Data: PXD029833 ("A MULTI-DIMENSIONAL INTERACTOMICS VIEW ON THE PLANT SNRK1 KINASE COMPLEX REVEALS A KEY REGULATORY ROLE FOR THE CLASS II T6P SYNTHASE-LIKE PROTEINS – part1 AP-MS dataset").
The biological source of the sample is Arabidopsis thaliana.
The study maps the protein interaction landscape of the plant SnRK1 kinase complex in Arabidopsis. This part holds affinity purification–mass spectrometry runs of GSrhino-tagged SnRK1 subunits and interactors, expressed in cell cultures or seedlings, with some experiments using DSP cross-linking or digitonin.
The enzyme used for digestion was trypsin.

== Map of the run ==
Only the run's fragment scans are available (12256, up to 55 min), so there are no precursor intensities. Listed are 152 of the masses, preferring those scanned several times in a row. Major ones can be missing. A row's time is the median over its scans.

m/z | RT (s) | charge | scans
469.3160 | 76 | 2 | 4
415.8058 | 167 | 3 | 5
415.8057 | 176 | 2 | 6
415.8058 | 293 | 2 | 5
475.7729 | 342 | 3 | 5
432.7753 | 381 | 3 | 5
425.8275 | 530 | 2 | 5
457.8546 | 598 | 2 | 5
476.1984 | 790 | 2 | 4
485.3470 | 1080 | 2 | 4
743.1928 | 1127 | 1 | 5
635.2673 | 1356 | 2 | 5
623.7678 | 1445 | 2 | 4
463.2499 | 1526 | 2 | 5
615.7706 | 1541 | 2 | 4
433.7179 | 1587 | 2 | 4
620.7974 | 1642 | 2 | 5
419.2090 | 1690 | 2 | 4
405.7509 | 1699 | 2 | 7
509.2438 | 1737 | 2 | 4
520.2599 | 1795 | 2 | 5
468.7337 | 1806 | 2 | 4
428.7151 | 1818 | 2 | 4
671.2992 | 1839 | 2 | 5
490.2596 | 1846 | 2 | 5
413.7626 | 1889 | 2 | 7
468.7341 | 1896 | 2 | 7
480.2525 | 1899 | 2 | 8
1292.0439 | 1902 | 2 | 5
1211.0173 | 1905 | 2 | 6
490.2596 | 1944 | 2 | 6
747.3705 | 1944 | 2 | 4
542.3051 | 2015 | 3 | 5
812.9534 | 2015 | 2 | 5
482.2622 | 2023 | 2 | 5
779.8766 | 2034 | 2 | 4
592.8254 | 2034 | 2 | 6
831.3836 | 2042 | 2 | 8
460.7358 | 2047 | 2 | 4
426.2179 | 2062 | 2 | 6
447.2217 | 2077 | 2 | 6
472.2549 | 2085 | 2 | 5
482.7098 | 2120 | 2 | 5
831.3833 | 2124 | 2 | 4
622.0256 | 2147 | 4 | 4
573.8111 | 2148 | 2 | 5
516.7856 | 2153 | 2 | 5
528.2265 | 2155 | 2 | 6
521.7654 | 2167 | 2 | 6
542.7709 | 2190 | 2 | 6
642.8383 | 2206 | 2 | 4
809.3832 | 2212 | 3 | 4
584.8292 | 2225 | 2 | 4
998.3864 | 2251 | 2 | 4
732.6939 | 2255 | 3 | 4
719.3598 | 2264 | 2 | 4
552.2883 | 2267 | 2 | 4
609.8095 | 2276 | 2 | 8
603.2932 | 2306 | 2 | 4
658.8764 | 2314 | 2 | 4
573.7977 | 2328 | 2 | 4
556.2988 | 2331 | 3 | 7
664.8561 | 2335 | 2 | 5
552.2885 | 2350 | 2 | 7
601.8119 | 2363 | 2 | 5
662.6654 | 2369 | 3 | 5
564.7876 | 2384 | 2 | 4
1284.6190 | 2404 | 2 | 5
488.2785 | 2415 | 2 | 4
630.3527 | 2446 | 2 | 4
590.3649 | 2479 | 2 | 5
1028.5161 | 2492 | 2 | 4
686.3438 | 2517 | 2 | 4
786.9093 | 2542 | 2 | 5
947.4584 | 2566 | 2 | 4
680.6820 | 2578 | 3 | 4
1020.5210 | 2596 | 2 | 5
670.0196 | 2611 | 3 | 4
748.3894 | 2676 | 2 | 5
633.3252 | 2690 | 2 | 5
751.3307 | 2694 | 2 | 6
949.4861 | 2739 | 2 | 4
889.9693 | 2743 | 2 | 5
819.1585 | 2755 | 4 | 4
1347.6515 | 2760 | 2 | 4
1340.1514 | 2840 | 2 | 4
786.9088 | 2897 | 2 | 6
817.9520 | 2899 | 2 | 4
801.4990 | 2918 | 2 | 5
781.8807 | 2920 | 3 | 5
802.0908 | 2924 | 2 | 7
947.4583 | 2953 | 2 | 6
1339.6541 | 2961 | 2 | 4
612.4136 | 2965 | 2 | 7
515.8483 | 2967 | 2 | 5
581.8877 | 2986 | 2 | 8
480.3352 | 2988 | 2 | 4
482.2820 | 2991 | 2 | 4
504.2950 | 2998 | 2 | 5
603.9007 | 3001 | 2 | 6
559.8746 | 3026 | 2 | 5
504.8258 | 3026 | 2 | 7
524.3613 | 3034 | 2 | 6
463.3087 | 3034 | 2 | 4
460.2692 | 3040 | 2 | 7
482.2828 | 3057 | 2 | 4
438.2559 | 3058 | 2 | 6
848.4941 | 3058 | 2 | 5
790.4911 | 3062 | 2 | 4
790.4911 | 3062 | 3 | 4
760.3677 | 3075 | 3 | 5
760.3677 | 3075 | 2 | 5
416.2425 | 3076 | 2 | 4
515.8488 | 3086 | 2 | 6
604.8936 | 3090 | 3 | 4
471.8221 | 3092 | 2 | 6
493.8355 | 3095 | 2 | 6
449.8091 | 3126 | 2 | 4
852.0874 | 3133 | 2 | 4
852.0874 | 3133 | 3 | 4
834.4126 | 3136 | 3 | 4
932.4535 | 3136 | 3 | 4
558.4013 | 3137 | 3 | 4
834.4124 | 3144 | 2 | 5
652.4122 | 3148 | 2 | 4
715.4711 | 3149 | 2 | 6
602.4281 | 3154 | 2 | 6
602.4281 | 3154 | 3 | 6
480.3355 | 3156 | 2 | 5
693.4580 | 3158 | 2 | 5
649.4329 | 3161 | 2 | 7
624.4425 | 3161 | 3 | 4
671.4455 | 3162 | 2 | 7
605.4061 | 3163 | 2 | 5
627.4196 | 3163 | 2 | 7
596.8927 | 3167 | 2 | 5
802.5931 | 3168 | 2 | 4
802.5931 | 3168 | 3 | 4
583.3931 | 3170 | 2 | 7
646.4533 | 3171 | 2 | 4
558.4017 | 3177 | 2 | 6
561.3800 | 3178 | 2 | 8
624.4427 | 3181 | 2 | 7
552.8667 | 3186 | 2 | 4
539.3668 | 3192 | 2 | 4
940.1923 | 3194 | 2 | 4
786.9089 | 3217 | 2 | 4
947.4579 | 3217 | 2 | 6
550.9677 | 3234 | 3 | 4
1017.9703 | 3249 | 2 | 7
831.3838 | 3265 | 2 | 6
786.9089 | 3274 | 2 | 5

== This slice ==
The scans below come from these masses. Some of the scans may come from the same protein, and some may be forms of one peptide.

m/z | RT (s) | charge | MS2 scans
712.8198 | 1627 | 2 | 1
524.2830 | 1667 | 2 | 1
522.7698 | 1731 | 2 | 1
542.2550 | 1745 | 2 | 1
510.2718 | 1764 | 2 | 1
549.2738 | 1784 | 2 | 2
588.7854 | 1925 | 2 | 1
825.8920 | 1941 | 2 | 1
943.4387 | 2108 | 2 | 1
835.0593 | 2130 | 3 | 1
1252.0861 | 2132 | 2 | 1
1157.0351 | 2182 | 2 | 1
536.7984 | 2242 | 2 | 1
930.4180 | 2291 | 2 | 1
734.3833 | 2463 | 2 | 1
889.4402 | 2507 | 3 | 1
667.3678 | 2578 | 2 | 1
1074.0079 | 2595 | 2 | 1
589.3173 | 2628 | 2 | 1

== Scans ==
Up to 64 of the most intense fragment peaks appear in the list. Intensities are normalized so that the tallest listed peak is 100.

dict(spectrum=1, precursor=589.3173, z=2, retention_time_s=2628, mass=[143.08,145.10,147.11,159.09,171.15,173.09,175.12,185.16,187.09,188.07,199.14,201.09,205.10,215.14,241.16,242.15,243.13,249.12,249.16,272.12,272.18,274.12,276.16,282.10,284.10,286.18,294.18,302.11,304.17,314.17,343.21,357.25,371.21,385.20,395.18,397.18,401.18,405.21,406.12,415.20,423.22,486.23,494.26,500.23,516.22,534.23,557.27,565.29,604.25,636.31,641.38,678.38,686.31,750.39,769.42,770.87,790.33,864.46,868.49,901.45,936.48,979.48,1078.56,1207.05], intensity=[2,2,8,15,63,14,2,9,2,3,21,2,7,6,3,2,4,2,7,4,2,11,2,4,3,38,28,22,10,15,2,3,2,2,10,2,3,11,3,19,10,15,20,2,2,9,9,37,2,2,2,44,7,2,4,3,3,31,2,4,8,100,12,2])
Peptide call: VVDWLAAEFK, very high
Protein: Heat shock 70 kDa protein 6, chloroplastic (HSP70-6, Q9STW6)
Peak labels: 143.08 = internal AA | 147.11 = y_1 | 159.09 = W immonium | 171.15 = a_2 | 173.09 = internal AE-CO | 199.14 = b_2 | 201.09 = internal AE | 272.12 = internal AAE | 274.12 = internal DW-CO | 286.18 = a_3 | 294.18 = y_2 | 302.11 = internal DW | 314.17 = b_3 | 371.21 = internal WLA | 385.20 = internal LAAE | 401.18 = internal VDW | 405.21 = y_3-H2O | 415.20 = internal DWL | 423.22 = y_3 | 486.23 = internal DWLA | 494.26 = y_4 | 565.29 = y_5 | 678.38 = y_6 | 864.46 = y_7 | 979.48 = y_8 | 1078.56 = y_9

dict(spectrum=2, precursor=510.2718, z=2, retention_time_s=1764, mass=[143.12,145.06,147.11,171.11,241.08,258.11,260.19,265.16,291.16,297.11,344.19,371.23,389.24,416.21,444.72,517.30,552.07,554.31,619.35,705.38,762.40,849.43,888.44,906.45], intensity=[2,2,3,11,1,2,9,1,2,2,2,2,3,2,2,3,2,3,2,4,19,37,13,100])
Peptide call: IGSGSTQEIK, very high
Protein: Heat shock 70 kDa protein 6, chloroplastic (HSP70-6, Q9STW6)
Peak labels: 143.12 = a_2 | 145.06 = internal GS | 147.11 = y_1 | 171.11 = b_2 | 258.11 = internal QE | 260.19 = y_2 | 344.19 = y_6-H2O++ | 371.23 = y_3-H2O | 389.24 = y_3 | 416.21 = y_8-H2O++ | 444.72 = y_9-H2O++ | 517.30 = y_4 | 705.38 = y_6 | 762.40 = y_7 | 849.43 = y_8 | 888.44 = y_9-H2O | 906.45 = y_9

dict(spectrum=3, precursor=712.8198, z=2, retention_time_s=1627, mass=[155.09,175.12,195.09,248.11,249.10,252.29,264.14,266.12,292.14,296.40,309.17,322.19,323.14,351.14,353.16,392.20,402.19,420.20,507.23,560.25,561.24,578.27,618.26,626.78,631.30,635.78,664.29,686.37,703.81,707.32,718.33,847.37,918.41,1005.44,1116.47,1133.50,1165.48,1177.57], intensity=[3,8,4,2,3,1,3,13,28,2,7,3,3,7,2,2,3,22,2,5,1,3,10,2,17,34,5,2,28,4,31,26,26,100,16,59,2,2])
Peptide call: PGHQSAESPNMNR, very high
Protein: GYF domain-containing protein (C24_LOCUS2709, A0A5S9W2N9)
Peak labels: 175.12 = y_1 | 195.09 = internal GH | 264.14 = a_3 | 266.12 = internal HQ | 292.14 = b_3 | 323.14 = internal GHQ | 353.16 = internal HQS | 392.20 = a_4 | 402.19 = b_4-H2O | 420.20 = b_4 | 507.23 = b_5 | 560.25 = b_6-H2O | 561.24 = b_6-NH3 | 578.27 = b_6 | 626.78 = y_11-H2O++ | 631.30 = y_5 | 635.78 = y_11++ | 664.29 = y_12++ | 703.81 = parent-H2O++ | 718.33 = y_6 | 847.37 = y_7 | 918.41 = y_8 | 1005.44 = b_10 | 1116.47 = y_10-NH3 | 1133.50 = y_10

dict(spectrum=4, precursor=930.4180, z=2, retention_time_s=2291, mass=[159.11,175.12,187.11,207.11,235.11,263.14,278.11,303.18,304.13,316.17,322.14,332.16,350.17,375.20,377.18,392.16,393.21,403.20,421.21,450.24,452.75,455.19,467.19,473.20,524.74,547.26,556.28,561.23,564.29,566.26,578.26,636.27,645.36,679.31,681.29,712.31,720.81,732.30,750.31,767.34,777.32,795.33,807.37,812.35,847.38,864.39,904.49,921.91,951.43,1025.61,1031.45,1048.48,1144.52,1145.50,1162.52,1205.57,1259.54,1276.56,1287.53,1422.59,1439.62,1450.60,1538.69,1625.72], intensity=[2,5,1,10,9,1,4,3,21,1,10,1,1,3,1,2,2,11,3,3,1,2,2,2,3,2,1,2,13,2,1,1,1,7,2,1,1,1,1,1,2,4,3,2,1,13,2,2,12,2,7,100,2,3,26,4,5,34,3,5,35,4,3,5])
Peptide call: SFSVYNNPSGQDNFQR, very high
Protein: GYF domain-containing protein (C24_LOCUS2709, A0A5S9W2N9)
Peak labels: 159.11 = internal SV-CO | 175.12 = y_1 | 187.11 = internal SV | 207.11 = a_2 | 235.11 = b_2 | 263.14 = internal VY | 278.11 = internal YN | 303.18 = y_2 | 304.13 = b_3-H2O | 322.14 = b_3 | 332.16 = internal SVY-H2O | 350.17 = internal SVY | 392.16 = internal YNN | 393.21 = a_4 | 403.20 = b_4-H2O | 421.21 = b_4 | 450.24 = y_3 | 524.74 = y_9++ | 547.26 = y_4-NH3 | 564.29 = y_4 | 566.26 = b_5-H2O | 679.31 = y_5 | 681.29 = b_6-NH3 | 795.33 = b_7-NH3 | 807.37 = y_6 | 812.35 = b_7 | 864.39 = y_7 | 921.91 = parent-NH3++ | 951.43 = y_8 | 1031.45 = y_9-NH3 | 1048.48 = y_9 | 1144.52 = y_10-H2O | 1145.50 = y_10-NH3 | 1162.52 = y_10 | 1259.54 = y_11-NH3 | 1276.56 = y_11 | 1422.59 = y_12-NH3 | 1439.62 = y_12 | 1538.69 = y_13 | 1625.72 = y_14

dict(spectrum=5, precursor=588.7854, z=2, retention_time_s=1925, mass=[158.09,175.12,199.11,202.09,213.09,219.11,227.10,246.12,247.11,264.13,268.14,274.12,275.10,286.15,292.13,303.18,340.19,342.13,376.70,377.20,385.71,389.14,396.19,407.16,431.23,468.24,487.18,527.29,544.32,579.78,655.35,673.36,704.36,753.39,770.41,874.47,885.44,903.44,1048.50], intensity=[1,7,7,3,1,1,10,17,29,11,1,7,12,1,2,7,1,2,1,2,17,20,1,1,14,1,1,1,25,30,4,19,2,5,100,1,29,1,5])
Peptide call: QYDPELQQR, very high
Protein: At2g32600/T26B15.16 (At2g32600, O80897)
Peak labels: 158.09 = y_1-NH3 | 175.12 = y_1 | 199.11 = internal PE-CO | 213.09 = internal DP | 227.10 = internal PE | 264.13 = a_2 | 274.12 = b_2-H2O | 275.10 = b_2-NH3 | 286.15 = y_2-NH3 | 292.13 = b_2 | 303.18 = y_2 | 340.19 = internal PEL | 342.13 = internal DPE | 376.70 = y_6-H2O++ | 385.71 = y_6++ | 389.14 = b_3-H2O | 407.16 = b_3 | 431.23 = y_3 | 468.24 = internal PELQ | 487.18 = b_4-NH3 | 527.29 = y_4-NH3 | 544.32 = y_4 | 579.78 = parent-H2O++ | 655.35 = y_5-H2O | 673.36 = y_5 | 753.39 = y_6-NH3 | 770.41 = y_6 | 885.44 = y_7 | 1048.50 = y_8

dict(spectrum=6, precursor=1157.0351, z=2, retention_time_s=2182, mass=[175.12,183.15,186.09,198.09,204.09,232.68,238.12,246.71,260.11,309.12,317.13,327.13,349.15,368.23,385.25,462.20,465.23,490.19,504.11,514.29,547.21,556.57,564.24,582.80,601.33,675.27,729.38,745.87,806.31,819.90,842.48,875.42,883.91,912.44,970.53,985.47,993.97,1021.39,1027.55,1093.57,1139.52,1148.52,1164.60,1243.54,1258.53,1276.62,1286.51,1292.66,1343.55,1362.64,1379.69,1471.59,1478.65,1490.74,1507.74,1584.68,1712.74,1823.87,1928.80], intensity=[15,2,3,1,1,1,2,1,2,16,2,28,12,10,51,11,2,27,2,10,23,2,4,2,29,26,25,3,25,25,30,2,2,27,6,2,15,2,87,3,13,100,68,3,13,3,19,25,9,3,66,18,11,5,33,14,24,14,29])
Peptide call: (pyro)-QSQYGQMQSQHGQLQSEPIR, very high
Protein: GYF domain-containing protein (C24_LOCUS2709, A0A5S9W2N9)
Peak labels: 175.12 = y_1 | 186.09 = internal GQ | 260.11 = internal QM | 309.12 = b_3-H2O | 317.13 = internal GQM | 327.13 = b_3 | 349.15 = internal QYG | 368.23 = y_3-NH3 | 385.25 = y_3 | 462.20 = a_4 | 490.19 = b_4 | 514.29 = y_4 | 547.21 = b_5 | 582.80 = y_10++ | 601.33 = y_5 | 675.27 = b_6 | 729.38 = y_6 | 745.87 = y_13-NH3++ | 806.31 = b_7 | 819.90 = y_14++ | 875.42 = y_15-NH3++ | 912.44 = y_16++ | 970.53 = y_8 | 993.97 = y_17++ | 1021.39 = b_9 | 1027.55 = y_9 | 1148.52 = parent-NH3++ | 1164.60 = y_10 | 1286.51 = b_11 | 1292.66 = y_11 | 1343.55 = b_12 | 1379.69 = y_12 | 1471.59 = b_13 | 1490.74 = y_13-NH3 | 1507.74 = y_13 | 1584.68 = b_14 | 1712.74 = b_15 | 1823.87 = y_16 | 1928.80 = b_17

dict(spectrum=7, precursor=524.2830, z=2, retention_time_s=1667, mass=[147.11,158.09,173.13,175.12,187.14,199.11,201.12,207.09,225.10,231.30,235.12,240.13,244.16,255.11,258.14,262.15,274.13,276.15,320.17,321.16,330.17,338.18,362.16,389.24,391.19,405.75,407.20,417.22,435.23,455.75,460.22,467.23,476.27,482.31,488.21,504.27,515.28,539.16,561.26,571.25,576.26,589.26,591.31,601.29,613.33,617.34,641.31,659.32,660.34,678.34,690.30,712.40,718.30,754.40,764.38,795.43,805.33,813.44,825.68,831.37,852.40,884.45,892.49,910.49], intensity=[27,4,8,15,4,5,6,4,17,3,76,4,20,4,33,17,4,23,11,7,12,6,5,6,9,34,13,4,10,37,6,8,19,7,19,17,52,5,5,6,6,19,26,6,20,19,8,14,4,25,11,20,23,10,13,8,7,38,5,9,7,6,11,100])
Peptide call: HPTVHSIEK, very high
Protein: Flocculation protein (DUF1296) (At3g07660, Q0WUY5)
Peak labels: 147.11 = y_1 | 173.13 = internal TV-CO | 199.11 = internal PT | 201.12 = internal TV | 207.09 = internal HS-H2O | 225.10 = internal HS | 235.12 = b_2 | 258.14 = y_2-H2O | 276.15 = y_2 | 320.17 = internal TVH-H2O | 321.16 = b_6-H2O++ | 330.17 = b_6++ | 338.18 = internal TVH | 389.24 = y_3 | 417.22 = b_4-H2O | 435.23 = b_4 | 455.75 = y_8++ | 476.27 = y_4 | 515.28 = parent-H2O++ | 613.33 = y_5 | 641.31 = b_6-H2O | 659.32 = b_6 | 712.40 = y_6 | 754.40 = b_7-H2O | 795.43 = y_7-H2O | 813.44 = y_7 | 892.49 = y_8-H2O | 910.49 = y_8

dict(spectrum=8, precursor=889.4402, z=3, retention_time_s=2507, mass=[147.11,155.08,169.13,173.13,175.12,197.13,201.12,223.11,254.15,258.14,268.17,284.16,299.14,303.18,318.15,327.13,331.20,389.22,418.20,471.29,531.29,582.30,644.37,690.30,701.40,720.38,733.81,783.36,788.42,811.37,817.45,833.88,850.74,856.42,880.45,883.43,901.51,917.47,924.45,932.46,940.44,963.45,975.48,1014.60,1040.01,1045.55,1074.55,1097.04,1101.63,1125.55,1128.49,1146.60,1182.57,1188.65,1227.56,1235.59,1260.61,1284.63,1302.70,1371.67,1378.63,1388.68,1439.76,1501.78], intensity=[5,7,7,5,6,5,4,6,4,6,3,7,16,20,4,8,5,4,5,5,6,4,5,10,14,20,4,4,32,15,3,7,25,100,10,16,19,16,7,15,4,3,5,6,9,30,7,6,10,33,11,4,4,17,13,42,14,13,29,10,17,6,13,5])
Peptide call: VPGYGNNMGSLHHNSSLLSGIIDAGR, very high
Protein: GYF domain-containing protein (C24_LOCUS2709, A0A5S9W2N9)
Peak labels: 155.08 = internal PG | 169.13 = a_2 | 173.13 = internal SL-CO | 175.12 = y_1 | 197.13 = b_2 | 201.12 = internal SL | 254.15 = b_3 | 258.14 = internal GSL | 303.18 = y_3 | 318.15 = internal PGY | 418.20 = y_4 | 531.29 = y_5 | 644.37 = y_6 | 701.40 = y_7 | 720.38 = y_14++ | 783.36 = b_15++ | 788.42 = y_8 | 856.42 = y_25+++ | 880.45 = y_17-NH3++ | 883.43 = parent-H2O+++ | 901.51 = y_9 | 917.47 = y_18++ | 1014.60 = y_10 | 1040.01 = y_20++ | 1097.04 = y_21++ | 1101.63 = y_11 | 1125.55 = y_22++ | 1182.57 = b_23++ | 1188.65 = y_12 | 1227.56 = b_12 | 1235.59 = y_24++ | 1302.70 = y_13 | 1439.76 = y_14

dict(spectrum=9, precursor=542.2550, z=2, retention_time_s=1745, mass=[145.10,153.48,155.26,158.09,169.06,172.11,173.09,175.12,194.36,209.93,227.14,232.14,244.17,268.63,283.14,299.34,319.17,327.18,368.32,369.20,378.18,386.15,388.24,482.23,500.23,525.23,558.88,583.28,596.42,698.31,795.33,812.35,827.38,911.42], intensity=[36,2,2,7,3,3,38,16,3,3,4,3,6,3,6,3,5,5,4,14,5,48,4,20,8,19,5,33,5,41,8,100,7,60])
Peptide call: TAVNDTYGSR, very high
Protein: Flocculation protein (DUF1296) (At3g07660, Q0WUY5)
Peak labels: 145.10 = a_2 | 158.09 = y_1-NH3 | 173.09 = b_2 | 175.12 = y_1 | 244.17 = a_3 | 283.14 = y_5-H2O++ | 319.17 = y_3 | 583.28 = y_5 | 698.31 = y_6 | 795.33 = y_7-NH3 | 812.35 = y_7 | 911.42 = y_8

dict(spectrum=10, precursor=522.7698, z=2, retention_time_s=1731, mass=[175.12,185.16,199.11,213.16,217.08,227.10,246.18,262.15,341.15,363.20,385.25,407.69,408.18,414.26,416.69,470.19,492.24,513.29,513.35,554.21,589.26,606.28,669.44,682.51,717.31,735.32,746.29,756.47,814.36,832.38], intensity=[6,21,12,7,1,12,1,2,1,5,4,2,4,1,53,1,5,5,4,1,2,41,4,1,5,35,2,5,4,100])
Peptide call: IVPENETSR, very high
Protein: GYF domain-containing protein (C24_LOCUS2709, A0A5S9W2N9)
Peak labels: 175.12 = y_1 | 185.16 = a_2 | 199.11 = internal PE-CO | 213.16 = b_2 | 227.10 = internal PE | 262.15 = y_2 | 363.20 = y_3 | 407.69 = y_7-H2O++ | 408.18 = y_7-NH3++ | 416.69 = y_7++ | 470.19 = internal PENE | 492.24 = y_4 | 589.26 = y_5-NH3 | 606.28 = y_5 | 717.31 = y_6-H2O | 735.32 = y_6 | 814.36 = y_7-H2O | 832.38 = y_7

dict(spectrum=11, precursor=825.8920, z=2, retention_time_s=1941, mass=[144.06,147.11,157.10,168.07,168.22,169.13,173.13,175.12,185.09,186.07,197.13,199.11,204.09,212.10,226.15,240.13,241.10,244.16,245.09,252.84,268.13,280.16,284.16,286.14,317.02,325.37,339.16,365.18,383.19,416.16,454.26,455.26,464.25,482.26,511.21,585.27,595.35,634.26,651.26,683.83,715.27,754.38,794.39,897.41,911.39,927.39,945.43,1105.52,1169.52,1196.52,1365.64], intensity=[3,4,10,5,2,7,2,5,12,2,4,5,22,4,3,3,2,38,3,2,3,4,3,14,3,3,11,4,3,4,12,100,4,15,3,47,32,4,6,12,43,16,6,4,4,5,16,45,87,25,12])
Peptide call: SPTPVPM(ox)GNPSDPNPK, very high
Protein: GYF domain-containing protein (C24_LOCUS2709, A0A5S9W2N9)
Peak labels: 147.11 = y_1 | 157.10 = a_2 | 169.13 = internal PV-CO | 185.09 = b_2 | 197.13 = internal PV | 199.11 = internal PT | 212.10 = internal NP | 226.15 = y_2-H2O | 244.16 = y_2 | 245.09 = internal PM(ox) | 268.13 = b_3-H2O | 286.14 = b_3 | 365.18 = b_4-H2O | 383.19 = b_4 | 416.16 = internal PM(ox)GN | 454.26 = a_5 | 455.26 = y_4 | 464.25 = b_5-H2O | 482.26 = b_5 | 511.21 = internal PSDPN | 585.27 = y_11++ | 754.38 = y_7 | 897.41 = b_9 | 1105.52 = y_11-CH4SO | 1169.52 = y_11 | 1196.52 = b_12 | 1365.64 = y_13

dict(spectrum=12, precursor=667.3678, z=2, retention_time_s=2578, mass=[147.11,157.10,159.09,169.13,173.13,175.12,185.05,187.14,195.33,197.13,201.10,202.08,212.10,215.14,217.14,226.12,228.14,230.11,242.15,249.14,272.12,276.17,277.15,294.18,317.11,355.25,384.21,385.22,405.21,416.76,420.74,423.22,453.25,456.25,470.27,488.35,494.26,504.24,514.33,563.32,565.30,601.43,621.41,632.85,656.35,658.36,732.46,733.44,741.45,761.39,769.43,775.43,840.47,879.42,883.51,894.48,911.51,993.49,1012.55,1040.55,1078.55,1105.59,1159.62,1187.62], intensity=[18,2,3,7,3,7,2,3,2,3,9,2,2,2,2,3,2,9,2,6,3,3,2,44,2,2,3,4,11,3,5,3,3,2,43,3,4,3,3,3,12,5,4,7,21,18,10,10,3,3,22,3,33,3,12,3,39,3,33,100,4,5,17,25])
Compared with scan 1, this peptide measures about 156.10 Da heavier. Shared peaks include that scan's y_1, y_2, y_3, y_4, y_5 and y_9. Shifted by that mass: scan 1's b_2 to 355.25 (b_3 here), b_3 to 470.27 (b_4 here).
Peptide call: RVVDWLAAEFK, very high
Protein: Heat shock 70 kDa protein 6, chloroplastic (HSP70-6, Q9STW6)
Peak labels: 147.11 = y_1 | 159.09 = W immonium | 272.12 = internal AAE | 276.17 = y_2-H2O | 277.15 = y_2-NH3 | 294.18 = y_2 | 355.25 = b_3 | 385.22 = b_6++ | 405.21 = y_3-H2O | 420.74 = b_7++ | 423.22 = y_3 | 470.27 = b_4 | 494.26 = y_4 | 565.30 = y_5 | 656.35 = b_5 | 658.36 = parent-H2O++ | 769.43 = b_6 | 840.47 = b_7 | 883.51 = a_8 | 894.48 = b_8-NH3 | 911.51 = b_8 | 1012.55 = a_9 | 1040.55 = b_9 | 1078.55 = y_9 | 1159.62 = a_10 | 1187.62 = b_10

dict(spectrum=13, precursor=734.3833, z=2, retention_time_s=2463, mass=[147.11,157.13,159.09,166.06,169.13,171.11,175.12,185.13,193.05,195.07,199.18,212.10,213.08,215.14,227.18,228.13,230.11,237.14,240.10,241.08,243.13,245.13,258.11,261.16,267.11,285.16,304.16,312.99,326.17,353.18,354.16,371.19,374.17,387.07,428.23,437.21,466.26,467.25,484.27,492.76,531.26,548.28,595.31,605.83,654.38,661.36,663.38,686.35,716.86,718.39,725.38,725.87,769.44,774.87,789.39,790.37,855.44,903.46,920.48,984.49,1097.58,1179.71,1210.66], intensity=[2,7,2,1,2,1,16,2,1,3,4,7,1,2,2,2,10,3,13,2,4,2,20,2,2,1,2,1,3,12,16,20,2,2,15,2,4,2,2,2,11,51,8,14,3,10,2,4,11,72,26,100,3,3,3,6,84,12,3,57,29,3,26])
Peptide call: QELLEHGLPFER, very high
Protein: GYF domain-containing protein (C24_LOCUS2709, A0A5S9W2N9)
Peak labels: 171.11 = internal GL | 175.12 = y_1 | 199.18 = internal LL-CO | 215.14 = internal EL-CO | 227.18 = internal LL | 230.11 = a_2 | 240.10 = b_2-H2O | 241.08 = b_2-NH3 | 243.13 = internal EL | 245.13 = internal PF | 258.11 = b_2 | 267.11 = internal EH | 304.16 = y_2 | 353.18 = b_3-H2O | 354.16 = b_3-NH3 | 371.19 = b_3 | 374.17 = internal PFE | 428.23 = y_7++ | 437.21 = internal LEHG | 466.26 = b_4-H2O | 467.25 = b_4-NH3 | 484.27 = b_4 | 531.26 = y_4-NH3 | 548.28 = y_4 | 595.31 = b_5-H2O | 605.83 = y_10++ | 661.36 = y_5 | 718.39 = y_6 | 725.38 = parent-H2O++ | 725.87 = parent-NH3++ | 789.39 = b_7-H2O | 790.37 = b_7-NH3 | 855.44 = y_7 | 903.46 = b_8-NH3 | 920.48 = b_8 | 984.49 = y_8 | 1097.58 = y_9 | 1210.66 = y_10

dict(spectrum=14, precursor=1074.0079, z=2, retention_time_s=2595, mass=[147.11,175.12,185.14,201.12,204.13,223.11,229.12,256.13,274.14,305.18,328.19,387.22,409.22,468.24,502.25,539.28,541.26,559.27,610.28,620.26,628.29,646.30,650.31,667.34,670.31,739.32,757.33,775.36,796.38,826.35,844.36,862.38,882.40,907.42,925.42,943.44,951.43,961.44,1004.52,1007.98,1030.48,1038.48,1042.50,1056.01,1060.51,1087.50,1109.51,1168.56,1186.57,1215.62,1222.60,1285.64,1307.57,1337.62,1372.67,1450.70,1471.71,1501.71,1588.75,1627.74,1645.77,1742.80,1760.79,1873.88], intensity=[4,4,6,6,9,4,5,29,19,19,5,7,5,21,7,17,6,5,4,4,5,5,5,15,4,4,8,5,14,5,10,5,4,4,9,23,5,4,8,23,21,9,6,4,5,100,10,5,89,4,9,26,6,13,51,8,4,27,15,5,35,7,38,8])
Peptide call: SSVLDGSESVVGSFEQAYTGK, very high
Protein: GYF domain-containing protein (C24_LOCUS2709, A0A5S9W2N9)
Peak labels: 147.11 = y_1 | 201.12 = internal LD-CO | 204.13 = y_2 | 229.12 = internal LD | 256.13 = b_3-H2O | 274.14 = b_3 | 305.18 = y_3 | 328.19 = internal VLD | 387.22 = b_4 | 468.24 = y_4 | 502.25 = b_5 | 539.28 = y_5 | 541.26 = b_6-H2O | 559.27 = b_6 | 628.29 = b_7-H2O | 646.30 = b_7 | 650.31 = y_6-NH3 | 667.34 = y_6 | 757.33 = b_8-H2O | 796.38 = y_7 | 844.36 = b_9-H2O | 862.38 = b_9 | 943.44 = y_8 | 961.44 = b_10 | 1030.48 = y_9 | 1042.50 = b_11-H2O | 1060.51 = b_11 | 1087.50 = y_10 | 1168.56 = y_11-H2O | 1186.57 = y_11 | 1285.64 = y_12 | 1372.67 = y_13 | 1501.71 = y_14 | 1588.75 = y_15 | 1627.74 = y_16-H2O | 1645.77 = y_16 | 1742.80 = y_17-H2O | 1760.79 = y_17 | 1873.88 = y_18

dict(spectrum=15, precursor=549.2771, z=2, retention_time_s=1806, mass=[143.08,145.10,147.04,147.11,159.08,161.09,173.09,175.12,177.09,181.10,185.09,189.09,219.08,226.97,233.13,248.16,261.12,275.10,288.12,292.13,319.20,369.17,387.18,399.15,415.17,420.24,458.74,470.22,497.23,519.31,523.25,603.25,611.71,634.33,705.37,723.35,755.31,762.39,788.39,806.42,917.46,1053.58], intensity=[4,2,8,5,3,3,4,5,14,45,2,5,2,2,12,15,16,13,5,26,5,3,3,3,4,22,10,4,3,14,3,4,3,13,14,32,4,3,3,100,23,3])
Peptide call: YQTADVTATK, very high
Protein: DEAD-box ATP-dependent RNA helicase 12 (RH12, Q9M2E0)
Peak labels: 145.10 = internal TA-CO | 147.11 = y_1 | 173.09 = internal TA | 248.16 = y_2 | 275.10 = b_2-NH3 | 288.12 = internal TAD | 292.13 = b_2 | 319.20 = y_3 | 420.24 = y_4 | 458.74 = y_9-H2O++ | 519.31 = y_5 | 634.33 = y_6 | 705.37 = y_7 | 806.42 = y_8 | 917.46 = y_9-NH3

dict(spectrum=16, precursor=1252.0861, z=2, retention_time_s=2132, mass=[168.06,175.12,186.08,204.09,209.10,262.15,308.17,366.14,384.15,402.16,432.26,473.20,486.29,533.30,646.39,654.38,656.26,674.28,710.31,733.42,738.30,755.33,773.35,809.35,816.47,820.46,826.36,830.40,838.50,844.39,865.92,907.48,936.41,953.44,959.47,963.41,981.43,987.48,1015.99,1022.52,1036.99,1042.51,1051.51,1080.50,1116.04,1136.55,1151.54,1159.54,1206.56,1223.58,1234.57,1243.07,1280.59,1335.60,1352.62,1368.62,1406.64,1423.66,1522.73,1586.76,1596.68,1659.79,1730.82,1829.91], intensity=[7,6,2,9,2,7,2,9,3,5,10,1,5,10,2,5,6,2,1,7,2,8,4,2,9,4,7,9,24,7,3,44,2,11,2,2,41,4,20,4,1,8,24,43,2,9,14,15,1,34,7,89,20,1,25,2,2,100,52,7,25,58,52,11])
Peptide call: ANSEAGGSVAHVAESNDSSSLTGISR, very high
Protein: GYF domain-containing protein (C24_LOCUS2709, A0A5S9W2N9)
Peak labels: 175.12 = y_1 | 209.10 = internal AH | 262.15 = y_2 | 308.17 = internal VAH | 384.15 = b_4-H2O | 402.16 = b_4 | 432.26 = y_4 | 473.20 = b_5 | 533.30 = y_5 | 646.39 = y_6 | 656.26 = b_8-H2O | 674.28 = b_8 | 733.42 = y_7 | 755.33 = b_9-H2O | 773.35 = b_9 | 820.46 = y_8 | 826.36 = b_10-H2O | 830.40 = y_16++ | 844.39 = b_10 | 865.92 = y_17++ | 907.48 = y_9 | 953.44 = a_11 | 981.43 = b_11 | 987.48 = y_20++ | 1015.99 = y_21++ | 1022.52 = y_10 | 1042.51 = y_22-H2O++ | 1051.51 = y_22++ | 1080.50 = b_12 | 1116.04 = y_23++ | 1136.55 = y_11 | 1151.54 = b_13 | 1159.54 = y_24++ | 1206.56 = y_12-NH3 | 1223.58 = y_12 | 1243.07 = parent-H2O++ | 1280.59 = b_14 | 1335.60 = y_13-NH3 | 1352.62 = y_13 | 1406.64 = y_14-NH3 | 1423.66 = y_14 | 1522.73 = y_15 | 1596.68 = b_17 | 1659.79 = y_16 | 1730.82 = y_17 | 1829.91 = y_18

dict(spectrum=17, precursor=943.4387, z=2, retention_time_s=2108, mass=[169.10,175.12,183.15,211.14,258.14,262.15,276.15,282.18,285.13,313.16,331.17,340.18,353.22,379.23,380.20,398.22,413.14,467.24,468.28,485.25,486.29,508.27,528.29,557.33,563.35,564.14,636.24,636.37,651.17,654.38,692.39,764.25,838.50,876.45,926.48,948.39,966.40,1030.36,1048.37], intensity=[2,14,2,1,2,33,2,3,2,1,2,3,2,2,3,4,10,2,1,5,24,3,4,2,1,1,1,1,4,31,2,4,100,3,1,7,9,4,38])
Peptide call: no reliable match

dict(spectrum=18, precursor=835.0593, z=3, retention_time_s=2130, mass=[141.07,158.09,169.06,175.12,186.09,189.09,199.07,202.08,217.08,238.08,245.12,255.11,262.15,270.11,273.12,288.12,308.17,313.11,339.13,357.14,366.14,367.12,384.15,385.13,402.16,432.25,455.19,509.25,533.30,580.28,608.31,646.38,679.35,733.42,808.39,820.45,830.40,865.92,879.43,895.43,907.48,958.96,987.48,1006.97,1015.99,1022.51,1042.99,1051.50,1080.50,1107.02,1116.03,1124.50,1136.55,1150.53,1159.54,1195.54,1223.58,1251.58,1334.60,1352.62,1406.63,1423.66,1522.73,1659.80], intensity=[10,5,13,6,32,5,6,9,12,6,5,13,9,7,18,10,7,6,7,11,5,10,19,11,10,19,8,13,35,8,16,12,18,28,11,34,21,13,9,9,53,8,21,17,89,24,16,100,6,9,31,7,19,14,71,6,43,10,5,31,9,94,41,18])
Same neutral mass as scan 16, at another charge and at about the same time. Shared peaks include that scan's y_16, y_16++, y_17++, y_20++, y_21++, y_22++, y_23++ and y_24++.
Peptide call: ANSEAGGSVAHVAESNDSSSLTGISR, very high
Protein: GYF domain-containing protein (C24_LOCUS2709, A0A5S9W2N9)
Peak labels: 158.09 = a_2 | 169.06 = b_2-NH3 | 175.12 = y_1 | 186.09 = b_2 | 189.09 = internal SE-CO | 199.07 = internal SE-H2O | 202.08 = internal NS | 217.08 = internal SE | 245.12 = a_3 | 255.11 = b_3-H2O | 262.15 = y_2 | 270.11 = internal SEA-H2O | 273.12 = b_3 | 288.12 = internal SEA | 308.17 = internal VAH | 384.15 = b_4-H2O | 385.13 = b_4-NH3 | 402.16 = b_4 | 432.25 = y_4 | 455.19 = b_5-H2O | 533.30 = y_5 | 646.38 = y_6 | 733.42 = y_7 | 820.45 = y_8 | 830.40 = y_16++ | 865.92 = y_17++ | 907.48 = y_9 | 958.96 = y_19++ | 987.48 = y_20++ | 1006.97 = y_21-H2O++ | 1015.99 = y_21++ | 1022.51 = y_10 | 1042.99 = y_22-NH3++ | 1051.50 = y_22++ | 1080.50 = b_12 | 1107.02 = y_23-H2O++ | 1116.03 = y_23++ | 1136.55 = y_11 | 1150.53 = y_24-H2O++ | 1159.54 = y_24++ | 1223.58 = y_12 | 1334.60 = y_13-H2O | 1352.62 = y_13 | 1406.63 = y_14-NH3 | 1423.66 = y_14 | 1522.73 = y_15 | 1659.80 = y_16

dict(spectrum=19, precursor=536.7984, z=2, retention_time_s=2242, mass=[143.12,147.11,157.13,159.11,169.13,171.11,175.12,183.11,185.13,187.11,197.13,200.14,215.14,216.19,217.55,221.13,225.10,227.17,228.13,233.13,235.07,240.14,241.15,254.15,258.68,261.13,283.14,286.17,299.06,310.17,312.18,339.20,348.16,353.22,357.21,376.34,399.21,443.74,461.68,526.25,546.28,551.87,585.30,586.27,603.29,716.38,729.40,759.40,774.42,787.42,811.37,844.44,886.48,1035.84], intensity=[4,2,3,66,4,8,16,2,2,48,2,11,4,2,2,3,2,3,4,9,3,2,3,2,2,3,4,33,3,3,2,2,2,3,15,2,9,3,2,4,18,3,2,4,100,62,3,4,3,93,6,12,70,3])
Peptide call: SVVALGFSHR, very high
Protein: SNF1-related protein kinase regulatory subunit beta-3 (KINB3, Q9ZUU8)
Peak labels: 143.12 = internal VA-CO | 157.13 = internal AL-CO | 159.11 = a_2 | 171.11 = internal VA | 175.12 = y_1 | 185.13 = internal AL | 187.11 = b_2 | 225.10 = internal SH | 286.17 = b_3 | 312.18 = y_2 | 339.20 = b_4-H2O | 357.21 = b_4 | 399.21 = y_3 | 443.74 = y_8++ | 546.28 = y_4 | 586.27 = y_5-NH3 | 603.29 = y_5 | 716.38 = y_6 | 787.42 = y_7 | 886.48 = y_8

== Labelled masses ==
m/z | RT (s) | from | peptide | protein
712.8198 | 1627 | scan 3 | PGHQSAESPNMNR | GYF domain-containing protein (A0A5S9W2N9)
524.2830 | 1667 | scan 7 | HPTVHSIEK | Flocculation protein (DUF1296) (Q0WUY5)
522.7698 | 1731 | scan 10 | IVPENETSR | GYF domain-containing protein (A0A5S9W2N9)
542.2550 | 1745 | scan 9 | TAVNDTYGSR | Flocculation protein (DUF1296) (Q0WUY5)
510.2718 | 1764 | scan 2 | IGSGSTQEIK | HSP70-6
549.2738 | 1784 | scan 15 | YQTADVTATK | RH12
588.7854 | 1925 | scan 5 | QYDPELQQR | At2g32600/T26B15.16 (O80897)
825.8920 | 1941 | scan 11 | SPTPVPM(ox)GNPSDPNPK | GYF domain-containing protein (A0A5S9W2N9)
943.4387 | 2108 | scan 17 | unassigned | -
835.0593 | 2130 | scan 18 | ANSEAGGSVAHVAESNDSSSLTGISR | GYF domain-containing protein (A0A5S9W2N9)
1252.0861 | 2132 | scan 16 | ANSEAGGSVAHVAESNDSSSLTGISR | GYF domain-containing protein (A0A5S9W2N9)
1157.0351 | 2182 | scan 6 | (pyro)-QSQYGQMQSQHGQLQSEPIR | GYF domain-containing protein (A0A5S9W2N9)
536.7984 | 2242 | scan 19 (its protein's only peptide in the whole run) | SVVALGFSHR | KINB3 (rests on one peptide)
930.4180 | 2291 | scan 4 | SFSVYNNPSGQDNFQR | GYF domain-containing protein (A0A5S9W2N9)
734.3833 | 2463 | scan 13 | QELLEHGLPFER | GYF domain-containing protein (A0A5S9W2N9)
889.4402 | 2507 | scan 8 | VPGYGNNMGSLHHNSSLLSGIIDAGR | GYF domain-containing protein (A0A5S9W2N9)
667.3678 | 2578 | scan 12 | RVVDWLAAEFK | HSP70-6
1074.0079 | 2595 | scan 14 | SSVLDGSESVVGSFEQAYTGK | GYF domain-containing protein (A0A5S9W2N9)
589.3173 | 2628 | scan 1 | VVDWLAAEFK | HSP70-6

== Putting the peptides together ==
- Scans 1, 2 and 12: 3 peptides of Heat shock 70 kDa protein 6, chloroplastic (HSP70-6, Q9STW6). These scans cover residues 306-316 and 647-656 of its 718 residues.
- Scans 3, 4, 6, 8, 10, 11, 13, 14, 16 and 18: 9 peptides of GYF domain-containing protein (C24_LOCUS2709, A0A5S9W2N9). These scans cover residues 50-65, 82-90, 437-457, 556-597, 931-950, 1042-1053, 1182-1194 and 1242-1267 of its 1492 residues.
- Scans 7 and 9: 2 peptides of Flocculation protein (DUF1296) (At3g07660, Q0WUY5). These scans cover residues 262-271 and 431-439 of its 841 residues.